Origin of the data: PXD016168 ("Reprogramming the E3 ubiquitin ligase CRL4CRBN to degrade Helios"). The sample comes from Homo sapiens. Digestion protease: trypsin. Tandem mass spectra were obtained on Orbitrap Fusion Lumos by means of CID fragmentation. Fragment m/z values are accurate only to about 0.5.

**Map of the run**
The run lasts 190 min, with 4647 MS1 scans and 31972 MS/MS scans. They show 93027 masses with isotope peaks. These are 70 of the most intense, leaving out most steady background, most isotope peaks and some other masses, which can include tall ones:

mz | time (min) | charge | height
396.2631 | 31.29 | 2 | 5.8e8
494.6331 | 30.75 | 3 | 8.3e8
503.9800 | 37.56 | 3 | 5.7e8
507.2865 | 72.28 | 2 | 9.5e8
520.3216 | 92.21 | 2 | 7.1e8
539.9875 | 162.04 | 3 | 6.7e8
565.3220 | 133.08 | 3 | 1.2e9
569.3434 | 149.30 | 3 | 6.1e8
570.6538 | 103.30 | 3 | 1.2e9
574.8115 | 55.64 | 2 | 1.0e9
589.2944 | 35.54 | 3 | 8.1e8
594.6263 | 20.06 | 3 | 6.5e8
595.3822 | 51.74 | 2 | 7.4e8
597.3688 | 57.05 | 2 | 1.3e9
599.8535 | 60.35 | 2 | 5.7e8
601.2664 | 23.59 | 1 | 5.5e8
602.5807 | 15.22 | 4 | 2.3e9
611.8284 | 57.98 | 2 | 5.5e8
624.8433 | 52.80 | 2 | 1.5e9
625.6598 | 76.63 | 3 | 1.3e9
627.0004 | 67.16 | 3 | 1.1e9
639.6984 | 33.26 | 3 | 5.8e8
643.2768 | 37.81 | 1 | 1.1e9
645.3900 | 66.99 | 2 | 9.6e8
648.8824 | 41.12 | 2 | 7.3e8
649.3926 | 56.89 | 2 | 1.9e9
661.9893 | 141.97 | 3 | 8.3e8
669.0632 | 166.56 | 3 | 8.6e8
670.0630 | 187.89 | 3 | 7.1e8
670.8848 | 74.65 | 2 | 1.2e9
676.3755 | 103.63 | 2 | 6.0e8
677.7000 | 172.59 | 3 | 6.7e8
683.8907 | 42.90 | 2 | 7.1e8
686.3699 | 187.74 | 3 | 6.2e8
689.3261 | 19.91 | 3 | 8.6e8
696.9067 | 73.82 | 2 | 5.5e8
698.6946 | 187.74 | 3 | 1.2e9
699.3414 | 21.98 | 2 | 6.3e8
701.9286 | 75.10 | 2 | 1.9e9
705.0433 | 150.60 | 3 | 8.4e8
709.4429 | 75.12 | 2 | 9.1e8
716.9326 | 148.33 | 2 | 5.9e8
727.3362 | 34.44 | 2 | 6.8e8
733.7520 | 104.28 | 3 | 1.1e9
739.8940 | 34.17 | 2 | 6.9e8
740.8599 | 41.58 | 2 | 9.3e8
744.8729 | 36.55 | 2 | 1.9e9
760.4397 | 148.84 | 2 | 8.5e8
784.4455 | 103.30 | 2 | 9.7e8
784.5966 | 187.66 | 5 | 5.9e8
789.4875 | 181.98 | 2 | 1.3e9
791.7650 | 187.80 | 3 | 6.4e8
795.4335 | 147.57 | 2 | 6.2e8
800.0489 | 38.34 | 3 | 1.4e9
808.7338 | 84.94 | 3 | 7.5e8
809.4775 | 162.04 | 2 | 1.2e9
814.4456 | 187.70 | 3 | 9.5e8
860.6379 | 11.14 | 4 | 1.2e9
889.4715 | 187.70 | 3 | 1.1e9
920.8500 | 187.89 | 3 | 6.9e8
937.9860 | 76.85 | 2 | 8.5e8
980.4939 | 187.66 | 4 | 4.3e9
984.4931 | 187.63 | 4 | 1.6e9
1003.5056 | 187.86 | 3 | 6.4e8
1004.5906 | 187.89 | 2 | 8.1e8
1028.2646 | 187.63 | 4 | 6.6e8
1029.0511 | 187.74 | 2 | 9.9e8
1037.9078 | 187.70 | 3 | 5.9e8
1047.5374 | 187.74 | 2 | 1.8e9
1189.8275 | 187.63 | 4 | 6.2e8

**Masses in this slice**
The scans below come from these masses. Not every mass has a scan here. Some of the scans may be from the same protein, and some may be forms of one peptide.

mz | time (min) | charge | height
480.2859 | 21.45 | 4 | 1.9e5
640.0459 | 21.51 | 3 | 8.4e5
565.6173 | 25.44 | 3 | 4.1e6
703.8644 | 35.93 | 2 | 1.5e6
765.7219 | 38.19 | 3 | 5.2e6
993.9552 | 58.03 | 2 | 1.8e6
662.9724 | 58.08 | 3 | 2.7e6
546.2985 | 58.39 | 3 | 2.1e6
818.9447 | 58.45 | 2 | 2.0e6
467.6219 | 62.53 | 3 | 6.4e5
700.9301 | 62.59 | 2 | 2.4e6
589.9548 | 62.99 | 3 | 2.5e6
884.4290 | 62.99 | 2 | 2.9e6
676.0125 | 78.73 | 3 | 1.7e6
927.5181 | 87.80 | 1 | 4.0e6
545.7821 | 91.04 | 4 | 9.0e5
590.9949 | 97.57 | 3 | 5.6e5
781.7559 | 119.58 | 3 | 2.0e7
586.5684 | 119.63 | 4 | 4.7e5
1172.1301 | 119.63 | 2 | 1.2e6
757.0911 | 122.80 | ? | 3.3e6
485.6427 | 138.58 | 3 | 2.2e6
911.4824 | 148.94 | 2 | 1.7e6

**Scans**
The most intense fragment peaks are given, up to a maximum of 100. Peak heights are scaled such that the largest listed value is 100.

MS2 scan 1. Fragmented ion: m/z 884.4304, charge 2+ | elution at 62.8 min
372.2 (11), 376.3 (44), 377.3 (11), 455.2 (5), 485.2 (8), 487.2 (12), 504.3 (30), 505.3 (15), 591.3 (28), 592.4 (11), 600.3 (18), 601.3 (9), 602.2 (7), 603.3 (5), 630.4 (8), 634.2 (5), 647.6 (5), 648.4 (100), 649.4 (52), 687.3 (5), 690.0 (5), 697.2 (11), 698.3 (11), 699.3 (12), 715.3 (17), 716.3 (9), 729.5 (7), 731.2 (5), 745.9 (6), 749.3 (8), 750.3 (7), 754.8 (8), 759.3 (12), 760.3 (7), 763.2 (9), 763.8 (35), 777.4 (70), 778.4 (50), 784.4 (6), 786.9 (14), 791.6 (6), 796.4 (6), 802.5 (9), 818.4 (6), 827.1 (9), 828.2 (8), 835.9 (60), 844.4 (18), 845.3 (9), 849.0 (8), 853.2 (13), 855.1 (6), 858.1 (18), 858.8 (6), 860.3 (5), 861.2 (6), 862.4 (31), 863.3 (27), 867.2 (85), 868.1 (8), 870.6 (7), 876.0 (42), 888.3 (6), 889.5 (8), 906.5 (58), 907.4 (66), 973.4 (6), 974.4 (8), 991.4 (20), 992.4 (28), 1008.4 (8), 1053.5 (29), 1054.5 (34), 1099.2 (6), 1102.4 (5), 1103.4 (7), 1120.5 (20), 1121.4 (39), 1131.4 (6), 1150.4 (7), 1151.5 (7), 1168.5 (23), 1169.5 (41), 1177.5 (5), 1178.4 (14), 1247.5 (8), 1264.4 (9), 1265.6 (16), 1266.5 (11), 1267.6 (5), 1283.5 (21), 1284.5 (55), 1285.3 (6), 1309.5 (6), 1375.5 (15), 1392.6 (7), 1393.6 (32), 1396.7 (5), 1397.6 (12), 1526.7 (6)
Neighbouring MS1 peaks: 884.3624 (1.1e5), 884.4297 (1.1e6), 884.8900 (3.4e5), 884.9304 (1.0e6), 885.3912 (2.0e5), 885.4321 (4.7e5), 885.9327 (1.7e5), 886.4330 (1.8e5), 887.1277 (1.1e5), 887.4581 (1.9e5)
Identified fragments: 376.3 -> y1 | 504.3 -> y2 | 591.3 -> y3 | 648.4 -> y4 | 777.4 -> y5 | 906.5 -> y6 | 1053.5 -> y7 | 1168.5 -> y8 | 1283.5 -> y9 | 1396.7 -> y10 | 699.3 -> y10++ | 763.8 -> y11++ | 372.2 -> b3 | 485.2 -> b4 | 600.3 -> b5 | 715.3 -> b6 | 862.4 -> b7 | 991.4 -> b8 | 1120.5 -> b9 | 1177.5 -> b10 | 1264.4 -> b11 | 1392.6 -> b12 | 487.2 -> y2-NH3 | 630.4 -> y4-H2O | 759.3 -> y5-H2O | 889.5 -> y6-NH3 | 1150.4 -> y8-H2O | 1151.5 -> y8-NH3 | 1265.6 -> y9-H2O | 697.2 -> b6-H2O | 844.4 -> b7-H2O | 973.4 -> b8-H2O | 1102.4 -> b9-H2O | 1375.5 -> b12-NH3 | 687.3 -> a6 | 377.3 -> y1 13C | 592.4 -> y3 13C | 601.3 -> b5 13C | 649.4 -> y4 13C | 716.3 -> b6 13C | 845.3 -> b7-H2O 13C
Candidate: LEELDDFEEGSQK(+229.16)
Assignment confidence: confident
Alternatives: none in contention

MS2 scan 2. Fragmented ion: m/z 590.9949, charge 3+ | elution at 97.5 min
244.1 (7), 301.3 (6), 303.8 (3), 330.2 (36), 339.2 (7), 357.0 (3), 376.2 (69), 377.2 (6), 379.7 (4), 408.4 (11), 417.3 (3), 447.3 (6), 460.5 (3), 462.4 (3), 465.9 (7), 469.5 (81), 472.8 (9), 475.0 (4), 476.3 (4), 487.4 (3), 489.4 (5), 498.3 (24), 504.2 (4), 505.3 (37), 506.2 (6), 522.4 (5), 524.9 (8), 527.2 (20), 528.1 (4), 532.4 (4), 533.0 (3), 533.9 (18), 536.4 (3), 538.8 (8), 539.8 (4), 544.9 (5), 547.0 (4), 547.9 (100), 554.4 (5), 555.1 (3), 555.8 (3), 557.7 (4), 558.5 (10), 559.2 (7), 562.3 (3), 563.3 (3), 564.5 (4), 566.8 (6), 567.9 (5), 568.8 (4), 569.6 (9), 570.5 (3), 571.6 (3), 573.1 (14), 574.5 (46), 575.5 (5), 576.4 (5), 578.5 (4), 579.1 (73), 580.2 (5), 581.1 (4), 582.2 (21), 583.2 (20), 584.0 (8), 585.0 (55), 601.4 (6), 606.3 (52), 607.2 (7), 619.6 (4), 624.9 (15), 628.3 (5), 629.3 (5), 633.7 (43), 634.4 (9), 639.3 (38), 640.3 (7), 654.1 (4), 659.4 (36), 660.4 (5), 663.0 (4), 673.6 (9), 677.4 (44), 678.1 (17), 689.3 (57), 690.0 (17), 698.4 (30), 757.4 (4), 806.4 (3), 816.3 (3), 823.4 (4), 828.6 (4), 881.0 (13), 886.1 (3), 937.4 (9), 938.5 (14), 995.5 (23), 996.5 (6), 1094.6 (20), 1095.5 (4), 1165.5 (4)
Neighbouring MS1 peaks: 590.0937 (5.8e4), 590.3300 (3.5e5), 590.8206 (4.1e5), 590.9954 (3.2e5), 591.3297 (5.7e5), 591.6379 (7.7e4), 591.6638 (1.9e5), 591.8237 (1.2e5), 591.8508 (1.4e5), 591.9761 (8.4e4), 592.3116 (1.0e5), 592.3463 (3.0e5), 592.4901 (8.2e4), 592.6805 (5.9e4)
Identified fragments: 376.2 -> y1 | 505.3 -> y2 | 606.3 -> y3 | 677.4 -> y4 | 417.3 -> y6++ | 566.8 -> y9++ | 476.3 -> b2 | 639.3 -> b3 | 823.4 -> b5 | 938.5 -> b6 | 469.5 -> b6++ | 995.5 -> b7 | 498.3 -> b7++ | 1094.6 -> b8 | 547.9 -> b8++ | 1165.5 -> b9 | 633.7 -> b10++ | 698.4 -> b11++ | 659.4 -> y4-H2O | 408.4 -> y6-H2O++ | 538.8 -> b8-H2O++ | 574.5 -> b9-H2O++ | 624.9 -> b10-H2O++ | 689.3 -> b11-H2O++ | 301.3 -> a1 | 585.0 -> prec-H2O+++ | 377.2 -> y1 13C | 506.2 -> y2 13C | 607.2 -> y3 13C | 640.3 -> b3 13C | 996.5 -> b7 13C | 1095.5 -> b8 13C
Candidate: (+229.16)-VFYPSDGVATEK(+229.16)
Assignment confidence: confident
Alternatives: none in contention

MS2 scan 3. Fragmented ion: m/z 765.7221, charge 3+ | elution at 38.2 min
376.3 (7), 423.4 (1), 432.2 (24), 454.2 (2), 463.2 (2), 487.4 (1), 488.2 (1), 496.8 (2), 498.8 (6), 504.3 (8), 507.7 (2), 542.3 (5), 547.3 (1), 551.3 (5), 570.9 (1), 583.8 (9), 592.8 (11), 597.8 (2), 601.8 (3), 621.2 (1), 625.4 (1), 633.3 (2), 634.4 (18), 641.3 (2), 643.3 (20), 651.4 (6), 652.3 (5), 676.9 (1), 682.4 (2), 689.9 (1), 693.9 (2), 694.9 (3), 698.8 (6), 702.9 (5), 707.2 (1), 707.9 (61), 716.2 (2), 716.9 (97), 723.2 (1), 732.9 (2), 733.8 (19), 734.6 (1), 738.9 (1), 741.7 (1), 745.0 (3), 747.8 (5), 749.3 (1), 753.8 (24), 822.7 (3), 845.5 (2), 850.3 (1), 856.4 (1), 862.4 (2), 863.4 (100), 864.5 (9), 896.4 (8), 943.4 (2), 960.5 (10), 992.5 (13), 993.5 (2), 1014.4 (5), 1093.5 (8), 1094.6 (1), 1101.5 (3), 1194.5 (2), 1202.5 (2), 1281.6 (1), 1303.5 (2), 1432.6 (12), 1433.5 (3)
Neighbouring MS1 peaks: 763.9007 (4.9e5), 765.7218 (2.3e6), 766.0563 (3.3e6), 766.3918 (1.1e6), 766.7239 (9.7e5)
Identified fragments: 376.3 -> y1 | 504.3 -> y2 | 651.4 -> y3 | 863.4 -> y5 | 432.2 -> y5++ | 992.5 -> y6 | 496.8 -> y6++ | 1093.5 -> y7 | 597.8 -> y8++ | 1281.6 -> y9 | 641.3 -> y9++ | 1014.4 -> b8 | 507.7 -> b8++ | 1101.5 -> b9 | 551.3 -> b9++ | 1202.5 -> b10 | 601.8 -> b10++ | 1432.6 -> b12 | 716.9 -> b12++ | 822.7 -> b14++ | 896.4 -> b15++ | 960.5 -> b16++ | 634.4 -> y3-NH3 | 498.8 -> b8-H2O++ | 542.3 -> b9-H2O++ | 592.8 -> b10-H2O++ | 643.3 -> b11-H2O++ | 707.9 -> b12-H2O++ | 864.5 -> y5 13C | 993.5 -> y6 13C | 1094.6 -> y7 13C | 1433.5 -> b12 13C
Candidate: (+229.16)-HSLN(+0.98)SSSASTTEPDFQK(+229.16)
Assignment confidence: probable
Alternatives: none in contention

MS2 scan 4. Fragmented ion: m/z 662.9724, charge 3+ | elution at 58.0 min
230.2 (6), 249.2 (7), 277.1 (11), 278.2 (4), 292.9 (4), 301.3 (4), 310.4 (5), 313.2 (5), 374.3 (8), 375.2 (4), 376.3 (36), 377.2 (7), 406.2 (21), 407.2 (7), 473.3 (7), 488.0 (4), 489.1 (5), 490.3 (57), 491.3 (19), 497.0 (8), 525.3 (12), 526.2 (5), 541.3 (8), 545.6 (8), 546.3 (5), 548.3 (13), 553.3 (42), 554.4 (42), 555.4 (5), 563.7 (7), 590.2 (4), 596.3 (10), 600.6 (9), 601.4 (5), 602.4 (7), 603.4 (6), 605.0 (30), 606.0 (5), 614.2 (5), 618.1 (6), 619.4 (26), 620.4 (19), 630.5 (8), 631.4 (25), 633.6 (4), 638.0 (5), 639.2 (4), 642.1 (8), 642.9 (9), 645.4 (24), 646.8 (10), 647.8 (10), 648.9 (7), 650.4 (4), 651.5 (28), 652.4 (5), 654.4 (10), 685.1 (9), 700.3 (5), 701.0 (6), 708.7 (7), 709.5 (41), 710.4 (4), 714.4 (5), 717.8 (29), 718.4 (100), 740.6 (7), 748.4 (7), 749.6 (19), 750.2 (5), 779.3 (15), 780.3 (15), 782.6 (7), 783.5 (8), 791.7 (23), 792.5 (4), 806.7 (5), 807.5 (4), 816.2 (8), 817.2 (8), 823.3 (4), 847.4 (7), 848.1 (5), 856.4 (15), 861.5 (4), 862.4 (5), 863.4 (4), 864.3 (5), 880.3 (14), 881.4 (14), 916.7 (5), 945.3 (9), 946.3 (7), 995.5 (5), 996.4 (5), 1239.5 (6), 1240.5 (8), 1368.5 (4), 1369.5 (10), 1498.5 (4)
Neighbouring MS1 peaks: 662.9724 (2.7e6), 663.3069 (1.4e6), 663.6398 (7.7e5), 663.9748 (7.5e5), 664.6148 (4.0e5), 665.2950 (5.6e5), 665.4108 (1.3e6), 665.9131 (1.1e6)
Identified fragments: 376.3 -> y1 | 490.3 -> y2 | 619.4 -> y3 | 748.4 -> y4 | 554.4 -> y7++ | 605.0 -> y8++ | 717.8 -> y10++ | 791.7 -> y11++ | 277.1 -> b2 | 406.2 -> b3 | 553.3 -> b4 | 650.4 -> b5 | 779.3 -> b6 | 880.3 -> b7 | 995.5 -> b8 | 1239.5 -> b10 | 1368.5 -> b11 | 685.1 -> b11++ | 749.6 -> b12++ | 473.3 -> y2-NH3 | 601.4 -> y3-H2O | 602.4 -> y3-NH3 | 862.4 -> b7-H2O | 249.2 -> a2 | 525.3 -> a4 | 377.2 -> y1 13C | 407.2 -> b3 13C | 491.3 -> y2 13C
Candidate: IYEFPETDDEEENK(+229.16)
Assignment confidence: confident
Alternatives: none in contention

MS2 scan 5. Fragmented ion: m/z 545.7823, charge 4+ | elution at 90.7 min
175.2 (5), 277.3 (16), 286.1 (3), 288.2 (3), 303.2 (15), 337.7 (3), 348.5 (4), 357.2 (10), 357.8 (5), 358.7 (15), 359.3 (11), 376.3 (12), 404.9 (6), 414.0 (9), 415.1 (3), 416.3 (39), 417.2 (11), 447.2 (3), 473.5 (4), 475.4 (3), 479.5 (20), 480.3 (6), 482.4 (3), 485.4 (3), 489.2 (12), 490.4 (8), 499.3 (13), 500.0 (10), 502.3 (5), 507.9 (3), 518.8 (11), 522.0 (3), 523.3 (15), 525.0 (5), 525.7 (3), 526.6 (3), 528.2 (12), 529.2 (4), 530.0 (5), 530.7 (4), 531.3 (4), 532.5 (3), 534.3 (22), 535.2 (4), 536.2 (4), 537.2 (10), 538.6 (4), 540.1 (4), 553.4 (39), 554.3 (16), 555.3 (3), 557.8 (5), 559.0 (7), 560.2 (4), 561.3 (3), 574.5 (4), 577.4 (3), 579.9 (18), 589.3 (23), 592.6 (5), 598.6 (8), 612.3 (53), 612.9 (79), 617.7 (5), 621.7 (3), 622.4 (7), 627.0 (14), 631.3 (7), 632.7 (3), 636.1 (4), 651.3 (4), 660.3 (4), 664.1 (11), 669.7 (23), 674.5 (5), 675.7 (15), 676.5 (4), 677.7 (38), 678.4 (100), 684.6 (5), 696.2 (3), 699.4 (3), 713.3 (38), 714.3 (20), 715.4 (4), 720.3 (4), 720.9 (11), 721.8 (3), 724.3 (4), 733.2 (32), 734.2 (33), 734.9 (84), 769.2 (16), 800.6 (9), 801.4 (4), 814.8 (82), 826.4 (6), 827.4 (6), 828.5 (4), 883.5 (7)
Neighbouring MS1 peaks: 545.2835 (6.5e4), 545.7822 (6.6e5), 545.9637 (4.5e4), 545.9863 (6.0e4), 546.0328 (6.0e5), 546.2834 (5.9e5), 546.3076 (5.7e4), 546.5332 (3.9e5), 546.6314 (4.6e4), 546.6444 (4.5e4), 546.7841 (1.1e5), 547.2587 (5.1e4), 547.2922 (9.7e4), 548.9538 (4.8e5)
Identified fragments: 175.2 -> y1 | 303.2 -> y2 | 416.3 -> y3 | 553.4 -> y4 | 277.3 -> y4++ | 713.3 -> y5 | 826.4 -> y6 | 414.0 -> y6++ | 479.5 -> y7++ | 733.2 -> y12++ | 489.2 -> y12+++ | 358.7 -> b4++ | 499.3 -> b7++ | 612.3 -> b9++ | 677.7 -> b10++ | 734.2 -> b11++ | 814.8 -> b12++ | 627.0 -> y10-H2O++ or b14+++ | 417.2 -> y3 13C | 554.3 -> y4 13C | 714.3 -> y5 13C
Candidate: (+229.16)-SGWRPPSPEMLC(+57.02)HLQR
Assignment confidence: confident
Alternatives: none in contention

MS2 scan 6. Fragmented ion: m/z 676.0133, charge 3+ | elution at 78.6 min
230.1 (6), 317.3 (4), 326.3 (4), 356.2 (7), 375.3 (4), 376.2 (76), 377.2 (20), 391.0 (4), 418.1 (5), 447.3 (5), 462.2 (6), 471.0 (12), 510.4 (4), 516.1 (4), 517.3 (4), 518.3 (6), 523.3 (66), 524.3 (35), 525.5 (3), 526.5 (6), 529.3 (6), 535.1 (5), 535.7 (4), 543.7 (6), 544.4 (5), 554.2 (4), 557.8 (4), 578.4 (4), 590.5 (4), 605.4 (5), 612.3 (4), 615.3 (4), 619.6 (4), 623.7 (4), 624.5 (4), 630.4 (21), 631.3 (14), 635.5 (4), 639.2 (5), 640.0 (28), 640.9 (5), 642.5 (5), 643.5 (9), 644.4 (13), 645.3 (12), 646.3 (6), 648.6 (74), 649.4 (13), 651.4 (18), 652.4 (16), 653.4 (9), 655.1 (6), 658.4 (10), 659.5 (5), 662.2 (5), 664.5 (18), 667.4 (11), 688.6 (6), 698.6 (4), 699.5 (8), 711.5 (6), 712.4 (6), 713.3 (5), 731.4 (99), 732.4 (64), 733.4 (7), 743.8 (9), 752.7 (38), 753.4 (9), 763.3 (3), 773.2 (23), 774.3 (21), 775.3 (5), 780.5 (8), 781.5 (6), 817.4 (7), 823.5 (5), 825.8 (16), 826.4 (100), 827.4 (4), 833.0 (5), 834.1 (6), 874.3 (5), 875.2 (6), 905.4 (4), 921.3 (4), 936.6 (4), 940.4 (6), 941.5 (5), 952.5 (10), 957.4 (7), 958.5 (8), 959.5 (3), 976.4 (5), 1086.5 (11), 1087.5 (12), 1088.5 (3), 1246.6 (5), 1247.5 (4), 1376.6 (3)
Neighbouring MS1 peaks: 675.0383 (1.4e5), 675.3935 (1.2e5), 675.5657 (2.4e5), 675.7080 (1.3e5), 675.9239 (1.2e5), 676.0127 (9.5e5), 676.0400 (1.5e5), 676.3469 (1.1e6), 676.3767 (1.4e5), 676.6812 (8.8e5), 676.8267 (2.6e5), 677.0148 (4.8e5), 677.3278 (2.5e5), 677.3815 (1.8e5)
Identified fragments: 376.2 -> y1 | 523.3 -> y2 | 652.4 -> y3 | 780.5 -> y4 | 940.4 -> y5 | 648.6 -> y8++ | 630.4 -> b4 | 731.4 -> b5 | 957.4 -> b7 | 1086.5 -> b8 | 1246.6 -> b9 | 752.7 -> b11++ | 825.8 -> b12++ | 743.8 -> b11-H2O++ or b11-NH3++ | 377.2 -> y1 13C | 653.4 -> y3 13C | 1247.5 -> b9 13C
Candidate: (+229.16)-ADTLTPEEC(+57.02)QQ(+0.98)FK(+229.16)
Assignment confidence: possible
Alternatives: (+229.16)-ADTLTPEEC(+57.02)Q(+0.98)QFK(+229.16) (possible)

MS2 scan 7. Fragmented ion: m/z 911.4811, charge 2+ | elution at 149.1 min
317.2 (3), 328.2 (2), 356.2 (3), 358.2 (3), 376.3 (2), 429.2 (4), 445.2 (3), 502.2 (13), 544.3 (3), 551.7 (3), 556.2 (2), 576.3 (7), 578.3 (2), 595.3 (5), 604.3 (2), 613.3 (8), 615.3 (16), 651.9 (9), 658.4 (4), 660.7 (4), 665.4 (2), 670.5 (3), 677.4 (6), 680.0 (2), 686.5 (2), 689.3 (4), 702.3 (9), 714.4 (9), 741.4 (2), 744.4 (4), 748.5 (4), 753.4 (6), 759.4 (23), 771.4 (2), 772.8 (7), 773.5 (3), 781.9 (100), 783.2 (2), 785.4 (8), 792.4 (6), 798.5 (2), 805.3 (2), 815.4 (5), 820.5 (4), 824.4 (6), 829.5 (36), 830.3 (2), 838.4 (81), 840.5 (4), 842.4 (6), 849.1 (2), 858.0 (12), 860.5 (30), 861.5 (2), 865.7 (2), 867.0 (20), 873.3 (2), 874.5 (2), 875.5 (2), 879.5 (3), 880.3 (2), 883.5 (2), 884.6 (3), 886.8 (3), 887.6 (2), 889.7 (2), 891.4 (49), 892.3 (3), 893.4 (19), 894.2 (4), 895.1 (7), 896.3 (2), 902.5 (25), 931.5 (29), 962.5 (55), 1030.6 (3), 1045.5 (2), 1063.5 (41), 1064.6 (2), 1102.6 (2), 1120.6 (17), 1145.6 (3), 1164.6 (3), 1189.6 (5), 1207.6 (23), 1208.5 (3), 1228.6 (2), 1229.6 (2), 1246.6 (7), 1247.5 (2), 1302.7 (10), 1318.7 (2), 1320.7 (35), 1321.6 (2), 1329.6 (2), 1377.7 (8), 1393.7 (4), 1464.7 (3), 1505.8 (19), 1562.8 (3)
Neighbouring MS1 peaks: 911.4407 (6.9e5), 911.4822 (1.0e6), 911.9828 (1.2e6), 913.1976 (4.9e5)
Identified fragments: 317.2 -> y4 | 445.2 -> y5 | 502.2 -> y6 | 615.3 -> y7 | 702.3 -> y8 | 759.4 -> y9 | 860.5 -> y10 | 931.5 -> y11 | 1030.6 -> y12 | 1145.6 -> y13 | 1246.6 -> y14 | 1393.7 -> y15 | 1464.7 -> y16 | 358.2 -> b1 | 429.2 -> b2 | 576.3 -> b3 | 677.4 -> b4 | 792.4 -> b5 | 891.4 -> b6 | 962.5 -> b7 | 1063.5 -> b8 | 1120.6 -> b9 | 1207.6 -> b10 | 1320.7 -> b11 | 1377.7 -> b12 | 1505.8 -> b13 | 1562.8 -> b14 | 741.4 -> y9-H2O | 842.4 -> y10-H2O | 1228.6 -> y14-H2O | 1045.5 -> b8-H2O | 1102.6 -> b9-H2O | 1189.6 -> b10-H2O | 1302.7 -> b11-H2O | 902.5 -> prec-H2O++ | 861.5 -> y10 13C | 892.3 -> b6 13C | 1064.6 -> b8 13C | 1208.5 -> b10 13C | 1247.5 -> y14 13C | 1321.6 -> b11 13C
Candidate: (+229.16)-QAFTDVATGSLGQGLGA
Assignment confidence: confident
Alternatives: none in contention

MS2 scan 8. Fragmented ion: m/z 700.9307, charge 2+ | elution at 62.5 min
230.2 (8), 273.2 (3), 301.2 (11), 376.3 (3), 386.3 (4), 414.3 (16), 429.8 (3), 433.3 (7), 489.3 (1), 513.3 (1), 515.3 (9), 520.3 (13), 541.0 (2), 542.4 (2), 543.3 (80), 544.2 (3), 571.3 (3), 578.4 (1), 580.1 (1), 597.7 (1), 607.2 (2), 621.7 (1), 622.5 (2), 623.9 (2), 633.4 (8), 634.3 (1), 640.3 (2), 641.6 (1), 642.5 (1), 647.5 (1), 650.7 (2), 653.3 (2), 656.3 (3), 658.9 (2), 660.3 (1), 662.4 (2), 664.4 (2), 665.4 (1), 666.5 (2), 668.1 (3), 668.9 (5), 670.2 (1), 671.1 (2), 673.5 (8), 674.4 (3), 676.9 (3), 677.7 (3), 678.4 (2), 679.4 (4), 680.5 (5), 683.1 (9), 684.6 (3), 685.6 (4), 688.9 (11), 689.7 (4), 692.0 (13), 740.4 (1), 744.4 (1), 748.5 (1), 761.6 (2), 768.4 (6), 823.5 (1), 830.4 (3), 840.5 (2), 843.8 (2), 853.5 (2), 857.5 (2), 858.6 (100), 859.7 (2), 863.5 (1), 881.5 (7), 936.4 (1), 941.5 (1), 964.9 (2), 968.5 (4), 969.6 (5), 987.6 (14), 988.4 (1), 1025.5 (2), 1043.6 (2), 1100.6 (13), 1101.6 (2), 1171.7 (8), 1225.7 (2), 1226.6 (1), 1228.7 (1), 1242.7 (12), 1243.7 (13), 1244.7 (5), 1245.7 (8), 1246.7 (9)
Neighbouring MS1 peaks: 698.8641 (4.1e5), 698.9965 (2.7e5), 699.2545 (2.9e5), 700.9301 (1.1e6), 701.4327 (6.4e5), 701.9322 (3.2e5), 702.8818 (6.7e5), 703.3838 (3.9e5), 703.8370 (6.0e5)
Identified fragments: 376.3 -> y1 | 433.3 -> y2 | 520.3 -> y3 | 633.4 -> y4 | 761.6 -> y5 | 858.6 -> y6 | 429.8 -> y6++ | 987.6 -> y7 | 1100.6 -> y8 | 301.2 -> b1 | 414.3 -> b2 | 543.3 -> b3 | 640.3 -> b4 | 768.4 -> b5 | 881.5 -> b6 | 968.5 -> b7 | 1025.5 -> b8 | 840.5 -> y6-H2O | 969.6 -> y7-H2O | 273.2 -> a1 | 386.3 -> a2 | 515.3 -> a3 | 692.0 -> prec-H2O++ | 544.2 -> b3 13C | 634.3 -> y4 13C | 859.7 -> y6 13C | 988.4 -> y7 13C | 1101.6 -> y8 13C
Candidate: (+229.16)-ALEPQLSGK(+229.16)
Assignment confidence: confident
Alternatives: none in contention

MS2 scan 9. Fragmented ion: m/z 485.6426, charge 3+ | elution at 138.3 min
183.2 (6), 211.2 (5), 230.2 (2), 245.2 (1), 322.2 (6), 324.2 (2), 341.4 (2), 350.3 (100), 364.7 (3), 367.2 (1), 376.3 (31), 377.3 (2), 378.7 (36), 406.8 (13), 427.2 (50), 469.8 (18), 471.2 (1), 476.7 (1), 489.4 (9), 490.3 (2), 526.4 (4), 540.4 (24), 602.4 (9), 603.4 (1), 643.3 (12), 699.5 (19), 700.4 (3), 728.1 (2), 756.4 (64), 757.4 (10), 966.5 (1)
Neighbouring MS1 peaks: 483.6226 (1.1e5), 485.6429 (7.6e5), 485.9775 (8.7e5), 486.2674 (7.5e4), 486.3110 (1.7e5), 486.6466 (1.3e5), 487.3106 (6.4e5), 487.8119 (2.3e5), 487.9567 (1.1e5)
Identified fragments: 376.3 -> y1 | 489.4 -> y2 | 602.4 -> y3 | 699.5 -> y4 | 350.3 -> y4++ | 406.8 -> y5++ | 643.3 -> b3 | 322.2 -> b3++ | 756.4 -> b4 | 378.7 -> b4++ | 427.2 -> b5++ | 966.5 -> b6 | 540.4 -> b7++ | 377.3 -> y1 13C | 490.3 -> y2 13C | 603.4 -> y3 13C | 700.4 -> y4 13C | 757.4 -> b4 13C
Candidate: (+229.16)-HFELPILK(+229.16)
Assignment confidence: confident
Alternatives: none in contention

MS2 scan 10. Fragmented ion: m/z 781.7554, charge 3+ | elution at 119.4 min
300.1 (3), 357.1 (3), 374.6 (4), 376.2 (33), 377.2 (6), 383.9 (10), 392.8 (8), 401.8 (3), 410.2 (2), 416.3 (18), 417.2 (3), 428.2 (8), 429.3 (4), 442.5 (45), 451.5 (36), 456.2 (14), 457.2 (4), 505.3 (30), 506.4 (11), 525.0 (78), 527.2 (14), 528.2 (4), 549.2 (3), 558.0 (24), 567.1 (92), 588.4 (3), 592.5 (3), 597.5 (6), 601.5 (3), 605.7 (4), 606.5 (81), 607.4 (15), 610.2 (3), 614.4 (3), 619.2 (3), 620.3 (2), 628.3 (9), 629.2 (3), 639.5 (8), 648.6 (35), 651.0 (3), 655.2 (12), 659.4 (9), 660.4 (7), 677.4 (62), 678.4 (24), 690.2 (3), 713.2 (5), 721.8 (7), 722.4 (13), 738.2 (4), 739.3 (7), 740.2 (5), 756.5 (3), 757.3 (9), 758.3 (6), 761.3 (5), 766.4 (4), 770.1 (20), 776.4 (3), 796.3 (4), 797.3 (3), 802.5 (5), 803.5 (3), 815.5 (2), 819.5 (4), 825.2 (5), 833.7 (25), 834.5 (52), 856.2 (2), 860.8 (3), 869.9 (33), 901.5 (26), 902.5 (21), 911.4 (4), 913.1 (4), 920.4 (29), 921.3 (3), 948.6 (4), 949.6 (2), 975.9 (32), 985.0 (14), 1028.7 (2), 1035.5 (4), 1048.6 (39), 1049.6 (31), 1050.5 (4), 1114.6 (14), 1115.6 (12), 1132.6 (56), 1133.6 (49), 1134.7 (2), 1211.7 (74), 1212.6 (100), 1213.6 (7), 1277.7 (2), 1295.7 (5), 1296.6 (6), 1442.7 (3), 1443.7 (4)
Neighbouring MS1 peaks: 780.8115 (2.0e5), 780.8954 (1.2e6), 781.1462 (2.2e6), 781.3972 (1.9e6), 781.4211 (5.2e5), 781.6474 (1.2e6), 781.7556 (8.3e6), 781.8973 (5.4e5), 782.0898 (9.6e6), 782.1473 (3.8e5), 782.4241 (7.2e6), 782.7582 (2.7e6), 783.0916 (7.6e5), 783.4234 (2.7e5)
Against scan 2, this peptide measures about 572.28 Da heavier. The peaks in common include scan 2's y1, y2, y4 and y9++. Shifted by that mass, divided by the ion's charge: scan 2's b2 to 1048.6 (b8 here), b3 to 1211.7 (b9 here), b10++ to 920.4 (b16++ here).
Identified fragments: 376.2 -> y1 | 505.3 -> y2 | 677.4 -> y4 | 776.4 -> y5 | 948.6 -> y7 | 1035.5 -> y8 | 1132.6 -> y9 | 567.1 -> y9++ | 1295.7 -> y10 | 648.6 -> y10++ | 1442.7 -> y11 | 416.3 -> b2 | 614.4 -> b4 | 802.5 -> b6 | 901.5 -> b7 | 451.5 -> b7++ | 1048.6 -> b8 | 525.0 -> b8++ | 1211.7 -> b9 | 655.2 -> b10++ | 869.9 -> b15++ | 920.4 -> b16++ | 588.4 -> y3-H2O | 659.4 -> y4-H2O | 815.5 -> y6-H2O | 1114.6 -> y9-H2O | 558.0 -> y9-H2O++ | 1277.7 -> y10-H2O | 639.5 -> y10-H2O++ | 606.5 -> b9++ or y3 | 833.7 -> y6 or b14++ | 377.2 -> y1 13C | 506.4 -> y2 13C | 678.4 -> y4 13C | 949.6 -> y7 13C | 1049.6 -> b8 13C | 1115.6 -> y9-H2O 13C | 1133.6 -> y9 13C
Candidate: (+229.16)-SVPTSTVFYPSDGVATEK(+229.16)
Assignment confidence: confident
Alternatives: none in contention

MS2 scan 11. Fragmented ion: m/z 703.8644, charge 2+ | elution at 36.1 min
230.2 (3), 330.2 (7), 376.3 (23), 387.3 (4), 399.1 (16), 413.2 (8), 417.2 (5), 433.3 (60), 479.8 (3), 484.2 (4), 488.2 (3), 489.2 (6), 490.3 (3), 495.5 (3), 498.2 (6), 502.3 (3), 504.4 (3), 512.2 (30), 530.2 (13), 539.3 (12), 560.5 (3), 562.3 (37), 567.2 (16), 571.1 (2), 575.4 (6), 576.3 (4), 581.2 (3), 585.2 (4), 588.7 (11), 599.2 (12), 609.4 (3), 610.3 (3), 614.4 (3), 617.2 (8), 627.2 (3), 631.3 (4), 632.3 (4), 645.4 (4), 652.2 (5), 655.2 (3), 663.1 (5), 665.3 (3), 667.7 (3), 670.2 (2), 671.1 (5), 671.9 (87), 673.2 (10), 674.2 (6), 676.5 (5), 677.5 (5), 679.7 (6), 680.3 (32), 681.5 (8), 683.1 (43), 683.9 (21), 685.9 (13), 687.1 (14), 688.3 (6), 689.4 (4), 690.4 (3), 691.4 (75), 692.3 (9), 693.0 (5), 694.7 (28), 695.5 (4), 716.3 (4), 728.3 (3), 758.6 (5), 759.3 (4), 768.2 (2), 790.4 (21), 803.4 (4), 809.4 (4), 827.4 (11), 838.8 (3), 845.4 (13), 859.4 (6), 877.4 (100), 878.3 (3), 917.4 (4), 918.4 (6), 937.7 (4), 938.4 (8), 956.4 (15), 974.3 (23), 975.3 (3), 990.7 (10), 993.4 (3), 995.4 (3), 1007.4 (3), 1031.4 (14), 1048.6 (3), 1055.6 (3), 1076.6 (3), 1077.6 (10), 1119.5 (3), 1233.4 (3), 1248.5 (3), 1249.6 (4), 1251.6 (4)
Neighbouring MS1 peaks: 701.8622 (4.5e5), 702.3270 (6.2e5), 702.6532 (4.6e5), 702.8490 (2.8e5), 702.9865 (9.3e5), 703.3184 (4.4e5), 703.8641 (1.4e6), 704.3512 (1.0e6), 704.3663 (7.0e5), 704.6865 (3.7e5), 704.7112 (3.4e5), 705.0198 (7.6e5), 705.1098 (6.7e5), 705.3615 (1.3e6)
Identified fragments: 376.3 -> y1 | 433.3 -> y2 | 562.3 -> y3 | 691.4 -> y4 | 790.4 -> y5 | 877.4 -> y6 | 990.7 -> y7 | 1077.6 -> y8 | 539.3 -> y8++ | 330.2 -> b3 | 417.2 -> b4 | 530.2 -> b5 | 617.2 -> b6 | 716.3 -> b7 | 845.4 -> b8 | 974.3 -> b9 | 1031.4 -> b10 | 859.4 -> y6-H2O | 399.1 -> b4-H2O | 512.2 -> b5-H2O | 599.2 -> b6-H2O | 827.4 -> b8-H2O | 956.4 -> b9-H2O | 694.7 -> prec-H2O++ | 692.3 -> y4 13C | 878.3 -> y6 13C | 975.3 -> b9 13C
Candidate: DDVSISVEEGK(+229.16)
Assignment confidence: confident
Alternatives: none in contention

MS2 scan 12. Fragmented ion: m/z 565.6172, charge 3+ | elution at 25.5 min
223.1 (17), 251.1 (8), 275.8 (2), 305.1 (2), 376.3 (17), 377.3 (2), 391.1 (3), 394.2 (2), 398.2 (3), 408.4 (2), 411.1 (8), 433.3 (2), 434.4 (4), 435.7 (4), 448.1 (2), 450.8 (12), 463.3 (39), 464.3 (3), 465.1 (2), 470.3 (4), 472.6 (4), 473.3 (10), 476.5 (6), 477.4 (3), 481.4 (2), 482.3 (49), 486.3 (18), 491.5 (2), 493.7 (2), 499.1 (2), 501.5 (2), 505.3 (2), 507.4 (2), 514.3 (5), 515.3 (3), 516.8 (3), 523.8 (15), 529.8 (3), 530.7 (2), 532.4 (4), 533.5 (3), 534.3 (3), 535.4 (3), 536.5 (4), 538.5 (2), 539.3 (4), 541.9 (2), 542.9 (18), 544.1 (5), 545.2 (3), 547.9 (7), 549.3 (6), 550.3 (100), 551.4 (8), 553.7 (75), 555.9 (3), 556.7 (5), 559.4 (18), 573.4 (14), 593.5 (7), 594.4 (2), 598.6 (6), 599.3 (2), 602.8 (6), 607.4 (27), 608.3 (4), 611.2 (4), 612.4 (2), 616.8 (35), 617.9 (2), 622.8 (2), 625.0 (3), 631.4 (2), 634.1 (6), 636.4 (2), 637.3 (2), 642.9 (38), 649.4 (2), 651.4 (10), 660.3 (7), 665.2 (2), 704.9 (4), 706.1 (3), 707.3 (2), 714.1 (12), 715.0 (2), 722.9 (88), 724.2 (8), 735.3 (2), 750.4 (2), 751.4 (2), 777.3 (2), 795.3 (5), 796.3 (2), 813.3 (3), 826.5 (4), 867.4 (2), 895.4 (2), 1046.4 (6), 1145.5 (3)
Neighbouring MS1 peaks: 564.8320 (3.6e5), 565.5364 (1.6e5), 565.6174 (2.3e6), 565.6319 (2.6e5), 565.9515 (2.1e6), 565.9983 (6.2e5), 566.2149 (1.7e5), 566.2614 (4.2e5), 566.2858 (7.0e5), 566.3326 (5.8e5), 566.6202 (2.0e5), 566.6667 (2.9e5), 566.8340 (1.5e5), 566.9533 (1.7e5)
Identified fragments: 376.3 -> y1 | 463.3 -> y2 | 550.3 -> y3 | 450.8 -> y6++ | 486.3 -> y7++ | 542.9 -> y8++ | 607.4 -> y9++ | 642.9 -> y10++ | 722.9 -> y11++ | 251.1 -> b2 | 411.1 -> b3 | 611.2 -> b5 | 724.2 -> b6 | 795.3 -> b7 | 398.2 -> b7++ | 1046.4 -> b9 | 523.8 -> b9++ | 1145.5 -> b10 | 573.4 -> b10++ | 616.8 -> b11++ | 660.3 -> b12++ | 631.4 -> y4-H2O | 714.1 -> y11-H2O++ | 651.4 -> b12-H2O++ | 223.1 -> a2 | 482.3 -> b4 or y11+++ | 377.3 -> y1 13C | 464.3 -> y2 13C | 551.4 -> y3 13C | 796.3 -> b7 13C
Candidate: SYC(+57.02)AEIAHNVSSK(+229.16)
Assignment confidence: confident
Alternatives: none in contention

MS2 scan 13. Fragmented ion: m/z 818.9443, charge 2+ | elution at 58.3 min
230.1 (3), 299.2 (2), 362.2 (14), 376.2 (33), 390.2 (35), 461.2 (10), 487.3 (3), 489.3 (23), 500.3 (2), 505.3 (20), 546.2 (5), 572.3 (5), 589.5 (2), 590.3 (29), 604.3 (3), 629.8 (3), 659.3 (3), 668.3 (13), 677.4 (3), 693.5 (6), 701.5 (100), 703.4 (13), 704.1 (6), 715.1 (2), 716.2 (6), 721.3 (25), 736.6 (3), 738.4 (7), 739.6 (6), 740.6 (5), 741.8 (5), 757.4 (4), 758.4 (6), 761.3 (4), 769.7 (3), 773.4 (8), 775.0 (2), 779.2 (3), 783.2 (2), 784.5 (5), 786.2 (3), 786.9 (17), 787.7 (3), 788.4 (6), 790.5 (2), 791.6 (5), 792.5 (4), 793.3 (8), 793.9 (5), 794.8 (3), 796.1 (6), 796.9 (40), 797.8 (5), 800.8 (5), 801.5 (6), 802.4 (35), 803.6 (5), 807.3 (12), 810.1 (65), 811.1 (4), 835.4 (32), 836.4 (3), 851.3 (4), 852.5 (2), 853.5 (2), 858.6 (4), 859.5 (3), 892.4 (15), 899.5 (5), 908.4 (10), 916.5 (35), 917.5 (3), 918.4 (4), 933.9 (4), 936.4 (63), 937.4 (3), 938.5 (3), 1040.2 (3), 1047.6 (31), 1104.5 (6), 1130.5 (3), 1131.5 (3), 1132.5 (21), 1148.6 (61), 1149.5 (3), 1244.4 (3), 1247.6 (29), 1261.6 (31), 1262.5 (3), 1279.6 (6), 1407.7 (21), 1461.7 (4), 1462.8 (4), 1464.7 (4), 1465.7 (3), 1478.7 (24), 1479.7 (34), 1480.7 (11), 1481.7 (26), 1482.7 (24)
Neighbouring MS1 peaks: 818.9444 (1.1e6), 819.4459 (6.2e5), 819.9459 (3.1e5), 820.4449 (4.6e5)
Identified fragments: 376.2 -> y1 | 505.3 -> y2 | 604.3 -> y3 | 701.5 -> y4 | 802.4 -> y5 | 916.5 -> y6 | 1047.6 -> y7 | 1148.6 -> y8 | 1247.6 -> y9 | 390.2 -> b1 | 489.3 -> b2 | 590.3 -> b3 | 721.3 -> b4 | 835.4 -> b5 | 936.4 -> b6 | 1132.5 -> b8 | 1261.6 -> b9 | 487.3 -> y2-H2O | 784.5 -> y5-H2O | 899.5 -> y6-NH3 | 1130.5 -> y8-H2O | 572.3 -> b3-H2O | 703.4 -> b4-H2O | 918.4 -> b6-H2O | 362.2 -> a1 | 461.2 -> a2 | 908.4 -> a6 | 1104.5 -> a8 | 810.1 -> prec-H2O++ | 803.6 -> y5 13C | 836.4 -> b5 13C | 917.5 -> y6 13C | 937.4 -> b6 13C | 1149.5 -> y8 13C | 1262.5 -> b9 13C
Candidate: (+229.16)-C(+57.02)VTMNTPVEK(+229.16)
Assignment confidence: confident
Alternatives: none in contention

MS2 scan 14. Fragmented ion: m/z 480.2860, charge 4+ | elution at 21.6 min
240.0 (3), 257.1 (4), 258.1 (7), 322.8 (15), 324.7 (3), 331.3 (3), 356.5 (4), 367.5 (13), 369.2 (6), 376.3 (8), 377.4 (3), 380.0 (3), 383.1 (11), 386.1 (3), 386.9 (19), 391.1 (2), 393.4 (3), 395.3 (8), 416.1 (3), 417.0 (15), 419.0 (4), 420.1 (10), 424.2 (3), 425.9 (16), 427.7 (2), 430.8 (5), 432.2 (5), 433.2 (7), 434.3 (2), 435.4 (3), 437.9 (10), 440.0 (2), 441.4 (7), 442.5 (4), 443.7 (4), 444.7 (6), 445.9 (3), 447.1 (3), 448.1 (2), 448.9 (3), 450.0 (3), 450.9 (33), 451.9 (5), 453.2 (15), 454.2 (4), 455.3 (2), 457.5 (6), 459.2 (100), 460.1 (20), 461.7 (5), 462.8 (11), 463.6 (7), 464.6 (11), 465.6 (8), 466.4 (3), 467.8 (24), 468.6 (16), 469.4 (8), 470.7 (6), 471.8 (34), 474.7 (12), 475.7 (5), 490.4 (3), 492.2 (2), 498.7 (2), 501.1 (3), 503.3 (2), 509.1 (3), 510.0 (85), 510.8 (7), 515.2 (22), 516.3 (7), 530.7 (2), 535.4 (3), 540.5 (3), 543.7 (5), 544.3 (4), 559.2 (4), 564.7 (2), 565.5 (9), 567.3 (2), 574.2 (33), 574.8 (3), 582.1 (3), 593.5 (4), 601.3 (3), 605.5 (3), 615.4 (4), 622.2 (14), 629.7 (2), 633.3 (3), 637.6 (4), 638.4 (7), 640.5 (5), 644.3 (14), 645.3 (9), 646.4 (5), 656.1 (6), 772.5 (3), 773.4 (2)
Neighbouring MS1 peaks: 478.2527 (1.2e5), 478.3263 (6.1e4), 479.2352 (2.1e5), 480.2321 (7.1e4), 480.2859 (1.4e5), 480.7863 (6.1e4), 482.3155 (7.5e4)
Identified fragments: 376.3 -> y1 | 367.5 -> y2++ | 417.0 -> y3++ | 510.0 -> y5++ | 574.2 -> y6++ | 383.1 -> y6+++ | 425.9 -> y7+++ | 515.2 -> b3 | 644.3 -> b4 | 386.9 -> b5++ | 450.9 -> b6++ | 377.4 -> y1 13C | 516.3 -> b3 13C
Candidate: (+229.16)-DAVEQQGEVK(+229.16)K(+229.16)
Assignment confidence: confident
Alternatives: none in contention

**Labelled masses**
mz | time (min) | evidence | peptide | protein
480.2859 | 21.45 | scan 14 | (+229.16)-DAVEQQGEVK(+229.16)K(+229.16) | LYAR
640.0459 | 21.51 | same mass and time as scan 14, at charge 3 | (+229.16)-DAVEQQGEVK(+229.16)K(+229.16) | LYAR
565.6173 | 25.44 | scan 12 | SYC(+57.02)AEIAHNVSSK(+229.16) | RPL32
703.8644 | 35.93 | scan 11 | DDVSISVEEGK(+229.16) | EPRS1
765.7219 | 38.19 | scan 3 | (+229.16)-HSLN(+0.98)SSSASTTEPDFQK(+229.16) | LRPPRC
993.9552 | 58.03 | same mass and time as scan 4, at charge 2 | IYEFPETDDEEENK(+229.16) | SEPTIN7
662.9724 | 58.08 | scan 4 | IYEFPETDDEEENK(+229.16) | SEPTIN7
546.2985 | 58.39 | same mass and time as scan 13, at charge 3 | (+229.16)-C(+57.02)VTMNTPVEK(+229.16) | LRPPRC
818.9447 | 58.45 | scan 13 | (+229.16)-C(+57.02)VTMNTPVEK(+229.16) | LRPPRC
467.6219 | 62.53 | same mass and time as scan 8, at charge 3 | (+229.16)-ALEPQLSGK(+229.16) | RAD54L
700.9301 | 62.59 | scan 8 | (+229.16)-ALEPQLSGK(+229.16) | RAD54L
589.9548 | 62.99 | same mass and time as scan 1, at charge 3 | LEELDDFEEGSQK(+229.16) | VPS35L
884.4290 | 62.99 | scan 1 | LEELDDFEEGSQK(+229.16) | VPS35L
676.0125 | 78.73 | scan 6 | (+229.16)-ADTLTPEEC(+57.02)QQ(+0.98)FK(+229.16) (site uncertain) | SEPTIN7
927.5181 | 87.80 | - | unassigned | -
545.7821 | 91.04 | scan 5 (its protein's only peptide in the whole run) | (+229.16)-SGWRPPSPEMLC(+57.02)HLQR | THADA (rests on one peptide)
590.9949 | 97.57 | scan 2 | (+229.16)-VFYPSDGVATEK(+229.16) | TKT
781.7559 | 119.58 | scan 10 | (+229.16)-SVPTSTVFYPSDGVATEK(+229.16) | TKT
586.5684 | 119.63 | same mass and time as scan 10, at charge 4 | (+229.16)-SVPTSTVFYPSDGVATEK(+229.16) | TKT
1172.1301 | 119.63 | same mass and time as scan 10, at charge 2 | (+229.16)-SVPTSTVFYPSDGVATEK(+229.16) | TKT
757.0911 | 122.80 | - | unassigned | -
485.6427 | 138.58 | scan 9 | (+229.16)-HFELPILK(+229.16) | RAD54L
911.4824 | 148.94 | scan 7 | (+229.16)-QAFTDVATGSLGQGLGA | TKT

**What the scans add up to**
- Scans 2, 7 and 10: 3 peptides of Transketolase (TKT, P29401). These scans cover residues 115-131 and 439-456 of its 623 residues.
- Scans 3 and 13: 2 peptides of Leucine-rich PPR motif-containing protein, mitochondrial (LRPPRC, P42704). These scans cover residues 380-389 and 1021-1037 of its 1394 residues.
- Scans 4 and 6: 2 peptides of Septin-7 (SEPTIN7, Q16181). These scans cover residues 196-208 and 222-235 of its 437 residues.
- Scans 8 and 9: 2 peptides of DNA repair and recombination protein RAD54-like (RAD54L, Q92698). These scans cover residues 356-363 and 489-497 of its 747 residues.